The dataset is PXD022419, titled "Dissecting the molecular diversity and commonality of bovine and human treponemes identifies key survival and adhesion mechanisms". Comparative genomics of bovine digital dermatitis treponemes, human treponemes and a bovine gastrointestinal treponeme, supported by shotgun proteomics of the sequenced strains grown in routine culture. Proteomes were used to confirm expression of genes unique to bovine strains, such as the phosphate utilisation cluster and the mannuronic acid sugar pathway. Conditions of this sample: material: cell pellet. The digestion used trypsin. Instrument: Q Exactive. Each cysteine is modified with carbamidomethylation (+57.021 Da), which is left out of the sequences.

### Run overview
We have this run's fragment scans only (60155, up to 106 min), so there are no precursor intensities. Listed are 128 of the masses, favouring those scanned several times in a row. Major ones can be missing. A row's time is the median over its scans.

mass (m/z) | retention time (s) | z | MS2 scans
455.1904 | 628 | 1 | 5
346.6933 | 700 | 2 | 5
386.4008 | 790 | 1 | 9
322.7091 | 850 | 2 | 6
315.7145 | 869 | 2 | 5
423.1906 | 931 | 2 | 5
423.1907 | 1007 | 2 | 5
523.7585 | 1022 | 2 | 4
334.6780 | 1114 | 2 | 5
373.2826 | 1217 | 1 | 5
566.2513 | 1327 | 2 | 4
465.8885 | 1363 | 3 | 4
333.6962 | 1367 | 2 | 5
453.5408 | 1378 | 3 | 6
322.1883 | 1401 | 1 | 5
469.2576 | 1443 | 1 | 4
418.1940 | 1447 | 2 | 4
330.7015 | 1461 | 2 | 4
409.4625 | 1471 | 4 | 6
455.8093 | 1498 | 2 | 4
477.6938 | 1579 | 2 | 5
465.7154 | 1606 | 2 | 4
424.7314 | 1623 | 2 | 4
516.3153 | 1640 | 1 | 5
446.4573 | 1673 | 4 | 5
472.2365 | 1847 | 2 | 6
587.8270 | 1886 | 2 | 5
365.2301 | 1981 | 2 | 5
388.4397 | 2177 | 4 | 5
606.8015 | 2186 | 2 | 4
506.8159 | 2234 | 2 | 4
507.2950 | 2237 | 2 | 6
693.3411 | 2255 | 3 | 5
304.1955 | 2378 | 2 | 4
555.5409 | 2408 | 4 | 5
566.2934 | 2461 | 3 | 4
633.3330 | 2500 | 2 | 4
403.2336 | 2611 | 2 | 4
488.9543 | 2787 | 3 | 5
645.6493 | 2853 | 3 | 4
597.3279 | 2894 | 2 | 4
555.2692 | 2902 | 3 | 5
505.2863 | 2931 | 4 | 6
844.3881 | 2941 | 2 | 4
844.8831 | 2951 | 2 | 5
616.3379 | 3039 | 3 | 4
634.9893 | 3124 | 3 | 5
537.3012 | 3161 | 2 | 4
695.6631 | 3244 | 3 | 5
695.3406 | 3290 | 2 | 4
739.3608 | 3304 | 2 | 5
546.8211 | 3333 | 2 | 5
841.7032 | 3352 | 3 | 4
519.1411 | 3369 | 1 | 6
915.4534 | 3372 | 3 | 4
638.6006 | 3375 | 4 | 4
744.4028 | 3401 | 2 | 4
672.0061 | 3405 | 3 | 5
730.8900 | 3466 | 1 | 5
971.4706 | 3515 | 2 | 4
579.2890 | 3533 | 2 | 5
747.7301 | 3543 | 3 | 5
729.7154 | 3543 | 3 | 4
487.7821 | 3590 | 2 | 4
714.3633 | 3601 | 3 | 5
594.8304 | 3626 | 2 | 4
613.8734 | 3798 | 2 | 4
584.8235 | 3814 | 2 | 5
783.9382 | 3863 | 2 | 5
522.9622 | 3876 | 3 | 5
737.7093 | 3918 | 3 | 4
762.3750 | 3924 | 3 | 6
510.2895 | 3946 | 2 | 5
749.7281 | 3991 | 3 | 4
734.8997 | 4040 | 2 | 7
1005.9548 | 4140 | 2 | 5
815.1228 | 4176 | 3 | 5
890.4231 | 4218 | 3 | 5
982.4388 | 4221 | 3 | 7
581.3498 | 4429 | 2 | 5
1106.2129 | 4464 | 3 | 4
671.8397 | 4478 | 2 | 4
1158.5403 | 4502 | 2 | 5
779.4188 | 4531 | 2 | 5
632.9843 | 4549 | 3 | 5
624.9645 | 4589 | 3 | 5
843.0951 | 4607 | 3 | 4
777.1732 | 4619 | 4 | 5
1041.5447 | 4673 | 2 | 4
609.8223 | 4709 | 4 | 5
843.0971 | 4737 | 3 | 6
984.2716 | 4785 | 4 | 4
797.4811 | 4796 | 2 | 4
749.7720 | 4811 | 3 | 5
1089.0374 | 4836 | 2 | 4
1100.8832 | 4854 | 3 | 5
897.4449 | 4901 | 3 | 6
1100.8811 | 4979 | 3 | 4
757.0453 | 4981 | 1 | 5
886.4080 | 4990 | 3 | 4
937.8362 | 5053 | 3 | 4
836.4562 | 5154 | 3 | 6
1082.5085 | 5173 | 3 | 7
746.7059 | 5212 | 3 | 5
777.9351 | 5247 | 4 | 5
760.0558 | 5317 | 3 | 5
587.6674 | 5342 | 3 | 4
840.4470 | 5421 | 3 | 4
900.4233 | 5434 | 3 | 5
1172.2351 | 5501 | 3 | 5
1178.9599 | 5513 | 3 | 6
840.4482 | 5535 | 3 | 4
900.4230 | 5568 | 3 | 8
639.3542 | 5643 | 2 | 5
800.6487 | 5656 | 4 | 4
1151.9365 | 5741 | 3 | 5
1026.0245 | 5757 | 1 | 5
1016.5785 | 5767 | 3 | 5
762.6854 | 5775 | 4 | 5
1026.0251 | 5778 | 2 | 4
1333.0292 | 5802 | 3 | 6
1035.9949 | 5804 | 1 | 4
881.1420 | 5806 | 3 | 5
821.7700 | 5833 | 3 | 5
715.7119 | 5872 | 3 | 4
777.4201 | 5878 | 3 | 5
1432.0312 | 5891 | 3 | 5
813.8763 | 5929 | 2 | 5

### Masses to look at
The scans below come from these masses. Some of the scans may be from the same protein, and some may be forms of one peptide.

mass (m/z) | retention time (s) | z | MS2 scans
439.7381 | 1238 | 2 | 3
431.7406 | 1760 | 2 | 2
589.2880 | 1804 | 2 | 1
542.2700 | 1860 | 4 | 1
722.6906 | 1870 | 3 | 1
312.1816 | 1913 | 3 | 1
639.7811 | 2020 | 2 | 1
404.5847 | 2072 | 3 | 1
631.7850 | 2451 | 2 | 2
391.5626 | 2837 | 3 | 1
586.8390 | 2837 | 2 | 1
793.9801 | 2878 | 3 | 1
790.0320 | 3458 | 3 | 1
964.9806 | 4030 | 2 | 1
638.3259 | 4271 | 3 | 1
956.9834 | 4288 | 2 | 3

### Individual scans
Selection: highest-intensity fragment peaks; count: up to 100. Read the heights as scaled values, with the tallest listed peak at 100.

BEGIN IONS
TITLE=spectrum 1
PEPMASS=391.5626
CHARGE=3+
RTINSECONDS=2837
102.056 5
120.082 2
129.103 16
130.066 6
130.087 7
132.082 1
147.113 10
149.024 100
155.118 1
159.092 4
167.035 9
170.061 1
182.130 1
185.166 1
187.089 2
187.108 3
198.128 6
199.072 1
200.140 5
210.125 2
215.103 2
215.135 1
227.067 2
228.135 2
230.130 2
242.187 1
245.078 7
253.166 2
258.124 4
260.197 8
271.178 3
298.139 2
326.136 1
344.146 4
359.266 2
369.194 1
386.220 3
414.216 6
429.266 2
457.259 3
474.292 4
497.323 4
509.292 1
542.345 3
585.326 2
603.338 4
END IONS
Ranking:
  AKAWIEDVIK 0.99
Source protein: Phosphoenolpyruvate carboxykinase [GTP] (pckG, A0A0B7H049, Treponema phagedenis)
Explained peaks:
* 129.103 = y1-18
* 147.113 = y1
* 260.197 = y2
* 130.087 = y1-17
* 200.140 = b2
* 102.056 = immonium E
* 603.338 = y5
* 344.146 = internal EDV
* 474.292 = y4
* 159.092 = immonium W
* 386.220 = internal KAW
* 457.259 = b4
* 271.178 = b3
* 429.266 = a4
* 585.326 = y5-18
* 253.166 = b3-18
* 359.266 = y3
* 182.130 = b2-18
* 242.187 = y2-18
* 326.136 = internal EDV-18

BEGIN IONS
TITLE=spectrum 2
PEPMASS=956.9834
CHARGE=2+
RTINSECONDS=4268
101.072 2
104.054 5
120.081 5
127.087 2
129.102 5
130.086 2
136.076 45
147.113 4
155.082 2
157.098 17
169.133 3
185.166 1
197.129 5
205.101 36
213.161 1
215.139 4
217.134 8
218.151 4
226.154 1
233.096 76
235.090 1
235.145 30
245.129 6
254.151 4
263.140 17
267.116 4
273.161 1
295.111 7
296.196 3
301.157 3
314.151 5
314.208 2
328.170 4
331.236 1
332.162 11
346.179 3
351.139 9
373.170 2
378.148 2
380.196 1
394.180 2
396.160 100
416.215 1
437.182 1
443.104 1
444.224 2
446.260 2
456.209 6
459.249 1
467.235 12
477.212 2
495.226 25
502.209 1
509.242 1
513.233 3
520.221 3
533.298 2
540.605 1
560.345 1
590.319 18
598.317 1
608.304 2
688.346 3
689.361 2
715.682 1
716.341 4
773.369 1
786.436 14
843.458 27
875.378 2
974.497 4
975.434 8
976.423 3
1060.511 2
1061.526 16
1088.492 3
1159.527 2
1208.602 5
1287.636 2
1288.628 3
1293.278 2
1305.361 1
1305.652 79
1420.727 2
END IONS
Ranking:
  TMYVIPFSMGPVGSDIAK 0.99
Source protein: Phosphoenolpyruvate carboxykinase [GTP] (pckG, A0A0B7H049, Treponema phagedenis)
Explained peaks:
* 396.160 = b3
* 1305.652 = y13
* 233.096 = b2
* 136.076 = immonium Y
* 205.101 = a2
* 235.145 = internal YV-28
* 843.458 = y9
* 495.226 = b4
* 590.319 = y6
* 263.140 = internal YV
* 157.098 = internal VG
* 1061.526 = y11
* 786.436 = y8
* 467.235 = a4
* 332.162 = internal PFS
* 217.134 = internal PF-28
* 295.111 = internal MY
* 245.129 = internal PF
* 456.209 = internal PVGSD
* 314.151 = internal PFS-18
* 120.081 = immonium F
* 197.129 = internal PV
* 1208.602 = y12
* 129.102 = y1-18
* 104.054 = immonium M
* 254.151 = internal GPV
* 267.116 = internal MY-28
* 974.497 = y10
* 147.113 = y1
* 218.151 = y2
* 169.133 = internal PV-28
* 1288.628 = y13-17
* 520.221 = internal PFSMG
* 378.148 = b3-18
* 1287.636 = y13-18
* 155.082 = internal GP
* 314.208 = y3-17
* 477.212 = b4-18
* 394.180 = internal MYV
* 446.260 = y4
* 533.298 = y5
* 130.086 = y1-17
* 373.170 = internal GSDI
* 127.087 = internal GP-28
* 608.304 = b5
* 185.166 = internal VI-28
* 331.236 = y3
* 213.161 = internal VI

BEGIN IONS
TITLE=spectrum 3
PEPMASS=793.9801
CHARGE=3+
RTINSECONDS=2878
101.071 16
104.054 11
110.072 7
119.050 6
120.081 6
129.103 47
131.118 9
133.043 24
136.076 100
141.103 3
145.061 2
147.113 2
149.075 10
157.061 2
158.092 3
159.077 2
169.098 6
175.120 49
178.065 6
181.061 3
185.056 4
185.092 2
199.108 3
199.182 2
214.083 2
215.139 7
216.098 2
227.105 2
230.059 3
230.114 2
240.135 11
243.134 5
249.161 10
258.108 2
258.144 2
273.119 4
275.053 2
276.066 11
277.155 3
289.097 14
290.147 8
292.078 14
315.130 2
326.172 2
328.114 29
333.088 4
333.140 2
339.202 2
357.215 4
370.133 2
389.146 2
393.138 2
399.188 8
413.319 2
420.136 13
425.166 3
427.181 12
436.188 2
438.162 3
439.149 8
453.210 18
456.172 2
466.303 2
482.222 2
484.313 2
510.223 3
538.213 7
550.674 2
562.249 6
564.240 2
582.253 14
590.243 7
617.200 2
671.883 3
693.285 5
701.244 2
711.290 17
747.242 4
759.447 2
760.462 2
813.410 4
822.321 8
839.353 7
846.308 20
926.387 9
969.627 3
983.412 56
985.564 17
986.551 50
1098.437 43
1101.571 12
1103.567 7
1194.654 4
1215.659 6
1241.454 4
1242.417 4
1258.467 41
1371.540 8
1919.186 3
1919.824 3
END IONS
Ranking:
  MCQPDDVYLCDGSQEEYDR 0.99
Source protein: Phosphoenolpyruvate carboxykinase [GTP] (pckG, A0A0B7H049, Treponema phagedenis)
Explained peaks:
* 136.076 = immonium Y
* 983.412 = y8
* 175.120 = y1
* 1098.437 = y9
* 1258.467 = y10
* 328.114 = internal PDD
* 133.043 = immonium C(cam)
* 846.308 = b7
* 453.210 = y3
* 711.290 = y5
* 101.071 = immonium Q
* 289.097 = internal CQ
* 292.078 = b2
* 582.253 = y4
* 420.136 = b3
* 427.181 = internal PDDV
* 276.066 = internal CD
* 104.054 = immonium M
* 249.161 = internal YL-28
* 926.387 = y7
* 1371.540 = y11
* 822.321 = y6-17
* 290.147 = y2
* 590.243 = internal PDDVY
* 839.353 = y6
* 693.285 = y5-18
* 273.119 = y2-17
* 747.242 = b6
* 1241.454 = y10-17
* 333.088 = internal CDG
* 277.155 = internal YL
* 158.092 = y1-17
* 564.240 = y4-18
* 145.061 = internal GS
* 436.188 = y3-17
* 230.114 = internal QE-28
* 389.146 = internal LCD
* 227.105 = y3^2
* 216.098 = internal SQ
* 456.172 = internal QPDD
* 258.108 = internal QE

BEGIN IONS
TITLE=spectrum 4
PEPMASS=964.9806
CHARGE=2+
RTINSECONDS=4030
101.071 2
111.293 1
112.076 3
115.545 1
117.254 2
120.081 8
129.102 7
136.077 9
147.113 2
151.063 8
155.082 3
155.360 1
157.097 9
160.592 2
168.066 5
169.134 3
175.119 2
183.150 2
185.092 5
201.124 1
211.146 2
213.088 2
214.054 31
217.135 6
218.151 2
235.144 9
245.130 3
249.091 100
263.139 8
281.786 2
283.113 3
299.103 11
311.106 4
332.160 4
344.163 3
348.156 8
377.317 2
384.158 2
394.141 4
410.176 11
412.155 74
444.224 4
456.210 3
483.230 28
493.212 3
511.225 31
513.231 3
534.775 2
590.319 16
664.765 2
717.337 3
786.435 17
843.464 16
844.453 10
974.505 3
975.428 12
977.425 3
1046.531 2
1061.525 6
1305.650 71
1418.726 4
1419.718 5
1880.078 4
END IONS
Compared with scan 2, this peptide measures about 15.99 Da heavier. Recurring here: scan 2's y1, y2, y6, y8, y9, y10, y11 and y13. Moved by the same mass: that scan's b2 to 249.091, b3 to 412.155, b4 to 511.225.
Ranking:
  TM[+15.9949]YVIPFSMGPVGSDIAK 0.99
Source protein: Phosphoenolpyruvate carboxykinase [GTP] (pckG, A0A0B7H049, Treponema phagedenis)
Explained peaks:
* 249.091 = b2
* 412.155 = b3
* 1305.650 = y13
* 511.225 = b4
* 483.230 = a4
* 786.435 = y8
* 843.464 = y9
* 590.319 = y6
* 410.176 = internal M[+15.9949]YV
* 157.097 = internal VG
* 136.077 = immonium Y
* 235.144 = internal YV-28
* 120.081 = immonium F
* 348.156 = b3-64
* 263.139 = internal YV
* 129.102 = y1-18
* 1061.525 = y11
* 217.135 = internal PF-28
* 185.092 = b2-64
* 1419.718 = y14 M+1
* 1418.726 = y14
* 332.160 = internal PFS
* 394.141 = b3-18
* 311.106 = internal M[+15.9949]Y
* 245.130 = internal PF
* 493.212 = b4-18
* 155.082 = internal GP
* 974.505 = y10
* 456.210 = internal PVGSD
* 283.113 = internal M[+15.9949]Y-28
* 384.158 = a3
* 147.113 = y1
* 218.151 = y2
* 211.146 = internal IP
* 183.150 = internal IP-28
* 201.124 = y2-17

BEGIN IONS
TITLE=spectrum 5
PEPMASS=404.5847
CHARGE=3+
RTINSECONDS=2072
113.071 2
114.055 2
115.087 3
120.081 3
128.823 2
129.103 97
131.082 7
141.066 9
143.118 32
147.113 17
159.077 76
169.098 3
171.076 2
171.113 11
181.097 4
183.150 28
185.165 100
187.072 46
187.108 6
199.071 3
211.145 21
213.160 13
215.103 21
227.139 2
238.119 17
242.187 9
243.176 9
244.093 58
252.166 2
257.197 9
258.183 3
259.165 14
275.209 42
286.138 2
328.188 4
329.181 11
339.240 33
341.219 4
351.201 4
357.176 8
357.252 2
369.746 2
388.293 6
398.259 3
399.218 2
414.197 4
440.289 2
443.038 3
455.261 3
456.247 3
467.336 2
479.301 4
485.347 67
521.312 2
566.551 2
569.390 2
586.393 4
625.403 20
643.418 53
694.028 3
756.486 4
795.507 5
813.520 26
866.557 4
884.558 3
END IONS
Ranking:
  LVDAGLGTPLKK 0.99
Source protein: Phosphoenolpyruvate carboxykinase [GTP] (pckG, A0A0B7H049, Treponema phagedenis)
Explained peaks:
* 185.165 = a2
* 129.103 = y1-18
* 159.077 = internal GT
* 485.347 = y4
* 244.093 = internal DAG
* 643.418 = y6
* 187.072 = internal DA
* 275.209 = y2
* 339.240 = internal PLK
* 143.118 = internal GL-28
* 183.150 = internal PL-28
* 813.520 = y8
* 215.103 = internal VD
* 211.145 = internal PL
* 625.403 = y6-18
* 147.113 = y1
* 213.160 = b2
* 329.181 = internal GLGT
* 171.113 = internal GL
* 257.197 = y2-18
* 243.176 = y4^2
* 141.066 = internal GT-18
* 242.187 = internal LK
* 357.176 = internal DAGL
* 131.082 = internal GT-28
* 388.293 = y3
* 187.108 = internal VD-28
* 795.507 = y8-18
* 328.188 = b3
* 586.393 = y5
* 866.557 = y9-18
* 884.558 = y9
* 258.183 = y2-17
* 456.247 = b5
* 398.259 = y8-18^2
* 467.336 = y4-18
* 286.138 = internal VDA
* 440.289 = internal TPLK
* 369.746 = y7-18^2

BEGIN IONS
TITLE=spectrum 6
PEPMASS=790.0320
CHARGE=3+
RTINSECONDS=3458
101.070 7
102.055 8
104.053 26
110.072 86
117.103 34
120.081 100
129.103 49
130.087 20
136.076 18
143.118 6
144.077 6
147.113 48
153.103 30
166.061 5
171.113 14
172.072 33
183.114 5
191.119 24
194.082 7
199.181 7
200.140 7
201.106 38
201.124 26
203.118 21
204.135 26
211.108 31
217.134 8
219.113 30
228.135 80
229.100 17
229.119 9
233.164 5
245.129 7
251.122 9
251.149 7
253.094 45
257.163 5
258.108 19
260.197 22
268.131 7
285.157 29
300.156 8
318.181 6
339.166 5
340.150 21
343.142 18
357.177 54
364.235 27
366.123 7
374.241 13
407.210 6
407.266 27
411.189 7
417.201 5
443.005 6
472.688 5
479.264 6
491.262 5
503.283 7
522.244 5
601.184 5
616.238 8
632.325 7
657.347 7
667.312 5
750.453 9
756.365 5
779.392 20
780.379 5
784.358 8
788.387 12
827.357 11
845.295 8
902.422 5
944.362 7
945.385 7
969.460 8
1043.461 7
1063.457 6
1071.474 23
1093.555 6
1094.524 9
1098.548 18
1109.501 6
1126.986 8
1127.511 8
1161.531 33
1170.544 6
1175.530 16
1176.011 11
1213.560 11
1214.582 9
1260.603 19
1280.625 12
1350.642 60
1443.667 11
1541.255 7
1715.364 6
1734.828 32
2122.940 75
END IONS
Ranking:
  NGIEVTDSEYVVCNMHIMTR 0.90
Source protein: Phosphoenolpyruvate carboxykinase [GTP] (pckG, A0A0B7H049, Treponema phagedenis)
Explained peaks:
* 110.072 = immonium H
* 172.072 = b2
* 1161.531 = y9
* 285.157 = b3
* 104.053 = immonium M
* 1260.603 = y10
* 136.076 = immonium Y
* 788.387 = y6
* 784.358 = precursor-17^3
* 102.055 = immonium E
* 1127.511 = y19^2
* 268.131 = b3-17
* 657.347 = y5
* 144.077 = a2
* 407.210 = y3
* 902.422 = y7
* 257.163 = a3
Apparently also in the isolation window: IIHDMGCPFVFIK (2+, m/z 788.90): y1 147.113, y2 260.197, b3 364.235, y3 407.266, b4 479.264, y6 750.453, b7 827.357, b9 1071.474, y9 1098.548, b10 1170.544

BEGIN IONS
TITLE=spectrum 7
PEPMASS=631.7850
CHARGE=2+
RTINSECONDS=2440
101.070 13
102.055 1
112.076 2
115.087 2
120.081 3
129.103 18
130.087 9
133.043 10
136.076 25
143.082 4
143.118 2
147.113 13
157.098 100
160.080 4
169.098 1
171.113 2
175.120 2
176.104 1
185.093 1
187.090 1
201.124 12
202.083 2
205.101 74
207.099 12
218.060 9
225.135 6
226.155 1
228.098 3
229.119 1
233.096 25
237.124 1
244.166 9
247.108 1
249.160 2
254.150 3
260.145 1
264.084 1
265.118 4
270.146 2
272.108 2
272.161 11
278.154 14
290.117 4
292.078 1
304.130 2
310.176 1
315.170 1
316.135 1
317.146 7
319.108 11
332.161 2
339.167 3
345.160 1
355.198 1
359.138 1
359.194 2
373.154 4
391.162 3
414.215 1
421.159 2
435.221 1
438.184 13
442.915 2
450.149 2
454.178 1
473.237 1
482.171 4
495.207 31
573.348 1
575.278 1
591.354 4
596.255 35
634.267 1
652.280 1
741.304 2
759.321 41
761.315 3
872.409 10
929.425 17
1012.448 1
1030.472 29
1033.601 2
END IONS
Ranking:
  TMTGLYTGCMK 0.99
Source protein: Phosphoenolpyruvate carboxykinase [GTP] (pckG, A0A0B7H049, Treponema phagedenis)
Explained peaks:
* 205.101 = a2
* 759.321 = y6
* 596.255 = y5
* 495.207 = y4
* 1030.472 = y9
* 233.096 = b2
* 136.076 = immonium Y
* 129.103 = y1-18
* 929.425 = y8
* 278.154 = y2
* 147.113 = y1
* 438.184 = y3
* 319.108 = internal TGC
* 272.161 = internal TGL
* 872.409 = y7
* 133.043 = immonium C(cam)
* 130.087 = y1-17
* 218.060 = internal GC
* 373.154 = b4-18
* 265.118 = internal YT
* 290.117 = y5-17^2
* 482.171 = internal YTGC
* 254.150 = internal TGL-18
* 391.162 = b4
* 143.118 = internal GL-28
* 741.304 = y6-18
* 171.113 = internal GL
* 421.159 = y3-17
* 450.149 = internal TGCM
* 264.084 = internal CM-28
* 247.108 = internal YT-18
* 260.145 = y2-18
* 316.135 = b3-18
* 237.124 = internal YT-28
* 292.078 = internal CM

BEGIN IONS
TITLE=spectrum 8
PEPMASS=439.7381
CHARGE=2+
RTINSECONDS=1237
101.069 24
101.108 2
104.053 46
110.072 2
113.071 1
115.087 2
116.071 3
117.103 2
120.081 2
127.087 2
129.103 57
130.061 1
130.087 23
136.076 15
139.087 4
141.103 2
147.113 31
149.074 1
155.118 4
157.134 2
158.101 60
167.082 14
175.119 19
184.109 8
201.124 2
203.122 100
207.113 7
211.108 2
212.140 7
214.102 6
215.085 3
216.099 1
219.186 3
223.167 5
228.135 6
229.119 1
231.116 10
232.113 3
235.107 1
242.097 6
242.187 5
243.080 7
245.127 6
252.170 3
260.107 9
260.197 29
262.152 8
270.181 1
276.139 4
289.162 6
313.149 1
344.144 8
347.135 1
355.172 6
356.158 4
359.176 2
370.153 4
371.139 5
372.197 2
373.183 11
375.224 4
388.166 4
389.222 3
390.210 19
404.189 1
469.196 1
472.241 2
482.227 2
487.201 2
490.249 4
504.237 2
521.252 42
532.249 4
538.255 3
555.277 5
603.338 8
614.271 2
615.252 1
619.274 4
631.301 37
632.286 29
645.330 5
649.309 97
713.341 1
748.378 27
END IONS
Ranking:
  M[+15.9949]KLDDLK 0.99
Source protein: Phosphoenolpyruvate carboxykinase [GTP] (pckG, A0A0B7H049, Treponema phagedenis)
Explained peaks:
* 129.103 = y1-18
* 104.053 = immonium M
* 147.113 = y1
* 260.197 = y2
* 130.087 = y1-17
* 603.338 = y5
* 212.140 = b2-64
* 555.277 = b5-64
* 242.187 = y2-18
* 375.224 = y3
* 276.139 = b2
* 619.274 = b5
* 490.249 = y4
* 389.222 = b3
* 472.241 = y4-18
* 101.108 = immonium K
* 372.197 = b3-17
Apparently also in the isolation window: MVQMQSR (2+, m/z 440.21): y1 175.119, b2 231.116, y2 262.152, b3 359.176, y3 390.210, y4 521.252, y5 649.309, y6 748.378

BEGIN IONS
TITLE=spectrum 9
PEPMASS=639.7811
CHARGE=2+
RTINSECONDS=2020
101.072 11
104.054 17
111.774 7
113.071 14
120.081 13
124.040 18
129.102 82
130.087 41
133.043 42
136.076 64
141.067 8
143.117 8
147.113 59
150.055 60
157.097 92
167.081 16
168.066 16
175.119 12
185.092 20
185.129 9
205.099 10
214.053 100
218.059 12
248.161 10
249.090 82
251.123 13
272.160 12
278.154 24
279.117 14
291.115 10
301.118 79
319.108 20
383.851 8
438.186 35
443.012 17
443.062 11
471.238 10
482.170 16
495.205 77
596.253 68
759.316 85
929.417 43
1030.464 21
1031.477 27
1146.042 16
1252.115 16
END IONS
Against scan 7, this peptide measures about 15.99 Da heavier. Recurring here: that scan's y1, y2, y3, y4, y5, y6, y8 and y9. Moved by the same mass: scan 7's b2 to 249.090.
Ranking:
  TM[+15.9949]TGLYTGCMK 0.99
Source protein: Phosphoenolpyruvate carboxykinase [GTP] (pckG, A0A0B7H049, Treponema phagedenis)
Explained peaks:
* 759.316 = y6
* 249.090 = b2
* 129.102 = y1-18
* 495.205 = y4
* 596.253 = y5
* 136.076 = immonium Y
* 147.113 = y1
* 929.417 = y8
* 133.043 = immonium C(cam)
* 130.087 = y1-17
* 438.186 = y3
* 278.154 = y2
* 1030.464 = y9
* 319.108 = internal TGC
* 185.092 = b2-64
* 104.054 = immonium M
* 482.170 = internal YTGC
* 218.059 = internal GC
* 272.160 = internal TGL

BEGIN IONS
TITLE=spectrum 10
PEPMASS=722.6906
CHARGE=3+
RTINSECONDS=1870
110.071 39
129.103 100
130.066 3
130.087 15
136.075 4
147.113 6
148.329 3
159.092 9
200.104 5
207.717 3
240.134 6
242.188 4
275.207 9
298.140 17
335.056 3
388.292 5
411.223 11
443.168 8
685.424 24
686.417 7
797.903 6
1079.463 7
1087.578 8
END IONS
Ranking:
  KEEDAGPTNHWTDPAELKK 0.90
Source protein: Phosphoenolpyruvate carboxykinase [GTP] (pckG, A0A0B7H049, Treponema phagedenis)
Explained peaks:
* 129.103 = y1-18
* 110.071 = immonium H
* 685.424 = y6
* 298.140 = internal PAE
* 130.087 = y1-17
* 411.223 = internal PAEL
* 159.092 = immonium W
* 275.207 = y2
* 1087.578 = y9
* 1079.463 = b10
* 147.113 = y1
* 240.134 = b2-18
* 388.292 = y3
* 242.188 = internal LK

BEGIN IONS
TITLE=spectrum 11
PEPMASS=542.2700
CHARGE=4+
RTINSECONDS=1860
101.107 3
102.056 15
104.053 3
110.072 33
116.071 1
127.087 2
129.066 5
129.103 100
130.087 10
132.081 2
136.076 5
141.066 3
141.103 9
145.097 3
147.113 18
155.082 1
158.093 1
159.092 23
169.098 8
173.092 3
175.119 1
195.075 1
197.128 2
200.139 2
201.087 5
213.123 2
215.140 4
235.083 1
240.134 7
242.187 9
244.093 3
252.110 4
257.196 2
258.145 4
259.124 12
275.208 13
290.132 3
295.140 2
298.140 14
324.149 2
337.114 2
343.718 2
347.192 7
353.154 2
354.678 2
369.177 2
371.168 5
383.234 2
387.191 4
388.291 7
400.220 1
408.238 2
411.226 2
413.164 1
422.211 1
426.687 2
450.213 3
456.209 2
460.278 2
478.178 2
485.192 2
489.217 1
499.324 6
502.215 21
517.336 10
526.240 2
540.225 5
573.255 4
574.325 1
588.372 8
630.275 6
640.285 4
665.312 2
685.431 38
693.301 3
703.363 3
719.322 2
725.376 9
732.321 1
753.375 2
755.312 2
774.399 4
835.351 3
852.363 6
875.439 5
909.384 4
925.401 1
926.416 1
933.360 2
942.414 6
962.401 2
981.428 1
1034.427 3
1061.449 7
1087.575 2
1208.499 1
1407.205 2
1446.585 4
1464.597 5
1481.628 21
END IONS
The same neutral mass as scan 10, at another charge and at about the same time. Recurring here: that scan's y1, y2, y3, y6 and y9.
Ranking:
  KEEDAGPTNHWTDPAELKK 0.99
Source protein: Phosphoenolpyruvate carboxykinase [GTP] (pckG, A0A0B7H049, Treponema phagedenis)
Explained peaks:
* 129.103 = y1-18
* 685.431 = y6
* 110.072 = immonium H
* 159.092 = immonium W
* 502.215 = b4
* 1481.628 = b13
* 147.113 = y1
* 102.056 = immonium E
* 298.140 = internal PAE
* 275.208 = y2
* 130.087 = y1-17
* 517.336 = y4
* 242.187 = internal LK
* 141.103 = internal PA-28
* 169.098 = internal PA
* 588.372 = y5
* 240.134 = b2-18
* 388.291 = y3
* 1061.449 = b10-18
* 630.275 = b6
* 499.324 = y4-18
* 942.414 = b9
* 201.087 = internal AE
* 1464.597 = b13-17
* 129.066 = internal AG
* 540.225 = internal HWTD
* 573.255 = b5
* 387.191 = b3
* 252.110 = internal NH
* 258.145 = b2
* 244.093 = internal DAG
* 450.213 = internal PTNH
* 173.092 = internal AE-28
* 101.107 = a1
* 324.149 = internal HW
* 411.226 = internal PAEL
* 485.192 = b4-17
* 1087.575 = y9
* 127.087 = internal GP-28
* 456.209 = b12^3
* 257.196 = y2-18
* 369.177 = b3-18
* 732.321 = b13-18^2
* 155.082 = internal GP
* 925.401 = b9-17

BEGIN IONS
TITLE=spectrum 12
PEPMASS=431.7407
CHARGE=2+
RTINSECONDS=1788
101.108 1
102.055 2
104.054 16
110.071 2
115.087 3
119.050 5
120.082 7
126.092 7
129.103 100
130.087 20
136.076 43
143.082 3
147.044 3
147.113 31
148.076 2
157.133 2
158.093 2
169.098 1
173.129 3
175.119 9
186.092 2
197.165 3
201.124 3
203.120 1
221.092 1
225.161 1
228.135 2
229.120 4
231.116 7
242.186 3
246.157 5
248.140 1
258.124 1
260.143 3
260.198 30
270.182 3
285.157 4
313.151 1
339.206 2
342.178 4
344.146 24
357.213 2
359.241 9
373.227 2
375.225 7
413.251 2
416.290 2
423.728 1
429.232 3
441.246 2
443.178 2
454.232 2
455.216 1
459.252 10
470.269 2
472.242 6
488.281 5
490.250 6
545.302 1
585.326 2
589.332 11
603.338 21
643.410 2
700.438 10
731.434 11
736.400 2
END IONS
Compared with scan 8, this peptide measures about 15.99 Da lighter. Recurring here: scan 8's y1, y2, y3, y4 and y5. Shifted by that mass: that scan's b2 to 260.143, b3 to 373.227.
Ranking:
  MKLDDLK 0.99
Source protein: Phosphoenolpyruvate carboxykinase [GTP] (pckG, A0A0B7H049, Treponema phagedenis)
Explained peaks:
* 129.103 = y1-18
* 147.113 = y1
* 260.198 = y2
* 344.146 = internal LDD
* 603.338 = y5
* 130.087 = y1-17
* 104.054 = immonium M
* 731.434 = y6
* 375.225 = y3
* 472.242 = y4-18
* 490.250 = y4
* 242.186 = y2-18
* 260.143 = b2
* 357.213 = y3-18
* 585.326 = y5-18
* 373.227 = b3
* 101.108 = immonium K

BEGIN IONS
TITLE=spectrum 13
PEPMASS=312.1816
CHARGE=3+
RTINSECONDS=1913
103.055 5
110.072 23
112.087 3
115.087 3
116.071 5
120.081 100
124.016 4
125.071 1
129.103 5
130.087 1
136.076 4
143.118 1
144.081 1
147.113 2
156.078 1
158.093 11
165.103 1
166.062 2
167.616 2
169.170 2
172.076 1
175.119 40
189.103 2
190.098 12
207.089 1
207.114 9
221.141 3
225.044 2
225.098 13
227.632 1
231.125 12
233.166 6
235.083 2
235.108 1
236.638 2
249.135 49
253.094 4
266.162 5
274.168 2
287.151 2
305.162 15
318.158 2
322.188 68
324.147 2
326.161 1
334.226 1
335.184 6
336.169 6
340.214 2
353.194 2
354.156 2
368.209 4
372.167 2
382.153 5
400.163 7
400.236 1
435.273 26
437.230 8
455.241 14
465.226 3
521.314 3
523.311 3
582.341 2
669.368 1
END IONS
Ranking:
  KHSFLFR 0.99
Source protein: Phosphoenolpyruvate carboxykinase [GTP] (pckG, A0A0B7H049, Treponema phagedenis)
Explained peaks:
* 120.081 = immonium F
* 322.188 = y2
* 249.135 = b2-17
* 175.119 = y1
* 435.273 = y3
* 110.072 = immonium H
* 305.162 = y2-17
* 225.098 = internal HS
* 158.093 = y1-17
* 207.114 = internal SF-28
* 336.169 = b3-17
* 266.162 = b2
* 112.087 = immonium R-17
* 353.194 = b3
* 582.341 = y4
* 372.167 = internal HSF
* 354.156 = internal HSF-18
* 235.108 = internal SF
* 669.368 = y5
* 207.089 = internal HS-18
* 125.071 = b2-17^2

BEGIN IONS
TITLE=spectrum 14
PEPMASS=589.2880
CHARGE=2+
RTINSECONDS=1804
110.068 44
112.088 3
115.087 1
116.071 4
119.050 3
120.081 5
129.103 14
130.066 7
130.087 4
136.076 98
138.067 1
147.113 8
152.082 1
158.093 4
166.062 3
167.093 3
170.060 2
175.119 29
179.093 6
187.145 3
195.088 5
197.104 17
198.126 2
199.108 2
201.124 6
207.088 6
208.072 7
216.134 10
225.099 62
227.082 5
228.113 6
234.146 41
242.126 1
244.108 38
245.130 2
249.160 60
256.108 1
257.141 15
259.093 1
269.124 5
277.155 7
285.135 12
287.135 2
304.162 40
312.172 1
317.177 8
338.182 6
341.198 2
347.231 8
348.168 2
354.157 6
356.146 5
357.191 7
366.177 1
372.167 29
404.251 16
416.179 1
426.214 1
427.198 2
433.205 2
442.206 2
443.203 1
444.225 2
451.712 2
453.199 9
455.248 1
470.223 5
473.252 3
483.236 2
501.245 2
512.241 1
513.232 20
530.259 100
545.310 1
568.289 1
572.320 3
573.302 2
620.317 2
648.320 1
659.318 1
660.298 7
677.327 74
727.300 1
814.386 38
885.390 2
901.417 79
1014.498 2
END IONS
Ranking:
  YISHFPEER 0.99
Source protein: Phosphoenolpyruvate carboxykinase [GTP] (pckG, A0A0B7H049, Treponema phagedenis)
Explained peaks:
* 530.259 = y4
* 136.076 = immonium Y
* 901.417 = y7
* 677.327 = y5
* 225.099 = internal SH
* 249.160 = a2
* 304.162 = y2
* 814.386 = y6
* 175.119 = y1
* 372.167 = internal SHF
* 513.232 = y4-17
* 197.104 = internal SH-28
* 257.141 = internal HF-28
* 285.135 = internal HF
* 660.298 = y5-17
* 277.155 = b2
* 207.088 = internal SH-18
* 201.124 = internal IS
* 354.157 = internal SHF-18
* 338.182 = internal ISH
* 356.146 = internal PEE
* 120.081 = immonium F
* 158.093 = y1-17
* 112.088 = immonium R-17
* 473.252 = a4
* 483.236 = b4-18
* 433.205 = y3
* 442.206 = y7-18^2
* 620.317 = a5
* 501.245 = b4
* 287.135 = y2-17
* 1014.498 = y8
* 245.130 = internal FP
* 659.318 = y5-18
* 648.320 = b5
* 259.093 = internal EE
* 416.179 = y3-17

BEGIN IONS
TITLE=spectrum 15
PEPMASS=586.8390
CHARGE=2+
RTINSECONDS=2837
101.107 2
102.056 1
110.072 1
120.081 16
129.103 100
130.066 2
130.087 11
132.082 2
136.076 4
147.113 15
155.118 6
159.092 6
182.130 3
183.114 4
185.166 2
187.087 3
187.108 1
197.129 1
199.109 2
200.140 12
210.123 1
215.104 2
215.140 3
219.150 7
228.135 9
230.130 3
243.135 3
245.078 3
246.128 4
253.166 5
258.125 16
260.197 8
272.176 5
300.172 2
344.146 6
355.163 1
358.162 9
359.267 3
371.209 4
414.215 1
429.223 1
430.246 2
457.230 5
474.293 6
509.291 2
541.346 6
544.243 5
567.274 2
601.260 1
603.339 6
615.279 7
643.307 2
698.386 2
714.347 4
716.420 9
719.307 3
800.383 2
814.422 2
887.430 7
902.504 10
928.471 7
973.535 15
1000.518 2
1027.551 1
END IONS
The same neutral mass as scan 1, in a different charge state and at about the same time. The peaks in common include scan 1's b2, y1, y2, y3, y4 and y5.
Ranking:
  AKAWIEDVIK 0.99
Source protein: Phosphoenolpyruvate carboxykinase [GTP] (pckG, A0A0B7H049, Treponema phagedenis)
Explained peaks:
* 129.103 = y1-18
* 973.535 = y8
* 147.113 = y1
* 200.140 = b2
* 130.087 = y1-17
* 902.504 = y7
* 358.162 = internal IED
* 716.420 = y6
* 260.197 = y2
* 603.339 = y5
* 159.092 = immonium W
* 474.293 = y4
* 344.146 = internal EDV
* 457.230 = internal IEDV
* 253.166 = b3-18
* 544.243 = internal WIED
* 371.209 = internal AWI
* 183.114 = b2-17
* 182.130 = b2-18
* 359.267 = y3
* 814.422 = b7
* 101.107 = immonium K
* 102.056 = immonium E

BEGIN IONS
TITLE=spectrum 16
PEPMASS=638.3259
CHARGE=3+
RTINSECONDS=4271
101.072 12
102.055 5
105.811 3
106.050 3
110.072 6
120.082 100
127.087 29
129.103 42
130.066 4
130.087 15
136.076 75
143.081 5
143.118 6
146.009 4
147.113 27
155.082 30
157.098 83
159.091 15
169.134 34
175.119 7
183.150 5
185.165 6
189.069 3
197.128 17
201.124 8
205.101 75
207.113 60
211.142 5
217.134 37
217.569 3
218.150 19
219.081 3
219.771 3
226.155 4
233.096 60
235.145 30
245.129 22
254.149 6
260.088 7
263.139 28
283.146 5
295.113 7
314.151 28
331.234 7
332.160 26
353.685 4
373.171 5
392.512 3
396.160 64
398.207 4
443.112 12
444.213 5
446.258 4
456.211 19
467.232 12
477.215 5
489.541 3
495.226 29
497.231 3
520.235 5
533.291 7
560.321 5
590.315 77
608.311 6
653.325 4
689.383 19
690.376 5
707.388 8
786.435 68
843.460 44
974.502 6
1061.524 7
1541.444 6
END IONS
Same neutral mass as scan 2, in a different charge state and at about the same time. Shared peaks include scan 2's y3, y4, y5, y6, y8, y9, y10 and y11.
Ranking:
  TMYVIPFSMGPVGSDIAK 0.99
Source protein: Phosphoenolpyruvate carboxykinase [GTP] (pckG, A0A0B7H049, Treponema phagedenis)
Explained peaks:
* 120.082 = immonium F
* 157.098 = internal VG
* 590.315 = y6
* 136.076 = immonium Y
* 205.101 = a2
* 786.435 = y8
* 396.160 = b3
* 233.096 = b2
* 843.460 = y9
* 129.103 = y1-18
* 217.134 = internal PF-28
* 169.134 = internal PV-28
* 235.145 = internal YV-28
* 155.082 = internal GP
* 127.087 = internal GP-28
* 495.226 = b4
* 314.151 = internal PFS-18
* 263.139 = internal YV
* 147.113 = y1
* 332.160 = internal PFS
* 245.129 = internal PF
* 218.150 = y2
* 689.383 = y7
* 456.211 = internal PVGSD
* 197.128 = internal PV
* 130.087 = y1-17
* 467.232 = a4
* 201.124 = y2-17
* 295.113 = internal MY
* 331.234 = y3
* 533.291 = y5
* 1061.524 = y11
* 260.088 = internal GSD
* 254.149 = internal GPV
* 974.502 = y10
* 608.311 = b5
* 183.150 = internal IP-28
* 373.171 = internal GSDI
* 477.215 = b4-18
* 211.142 = internal IP
* 653.325 = y13^2
* 446.258 = y4
* 189.069 = internal MG
* 219.081 = internal SM

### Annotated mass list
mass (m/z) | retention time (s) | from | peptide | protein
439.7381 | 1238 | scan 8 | M[+15.9949]KLDDLK | pckG
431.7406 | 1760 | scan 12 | MKLDDLK | pckG
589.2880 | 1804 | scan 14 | YISHFPEER | pckG
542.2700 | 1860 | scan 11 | KEEDAGPTNHWTDPAELKK | pckG
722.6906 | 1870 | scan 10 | KEEDAGPTNHWTDPAELKK | pckG
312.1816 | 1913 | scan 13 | KHSFLFR | pckG
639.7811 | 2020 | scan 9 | TM[+15.9949]TGLYTGCMK | pckG
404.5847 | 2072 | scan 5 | LVDAGLGTPLKK | pckG
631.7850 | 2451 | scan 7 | TMTGLYTGCMK | pckG
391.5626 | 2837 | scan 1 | AKAWIEDVIK | pckG
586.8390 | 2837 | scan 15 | AKAWIEDVIK | pckG
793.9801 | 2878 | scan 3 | MCQPDDVYLCDGSQEEYDR | pckG
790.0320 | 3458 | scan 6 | NGIEVTDSEYVVCNMHIMTR | pckG
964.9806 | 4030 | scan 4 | TM[+15.9949]YVIPFSMGPVGSDIAK | pckG
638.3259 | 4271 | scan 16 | TMYVIPFSMGPVGSDIAK | pckG
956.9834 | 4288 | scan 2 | TMYVIPFSMGPVGSDIAK | pckG

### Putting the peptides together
- Scans 1, 2, 3, 4, 5, 6, 7, 8, 9, 10, 11, 12, 13, 14, 15 and 16: 10 peptides of Phosphoenolpyruvate carboxykinase [GTP] (pckG, A0A0B7H049, Treponema phagedenis). These scans cover residues 1-7, 11-39, 44-55, 57-63, 82-111, 114-151 and 196-204 of its 615 residues.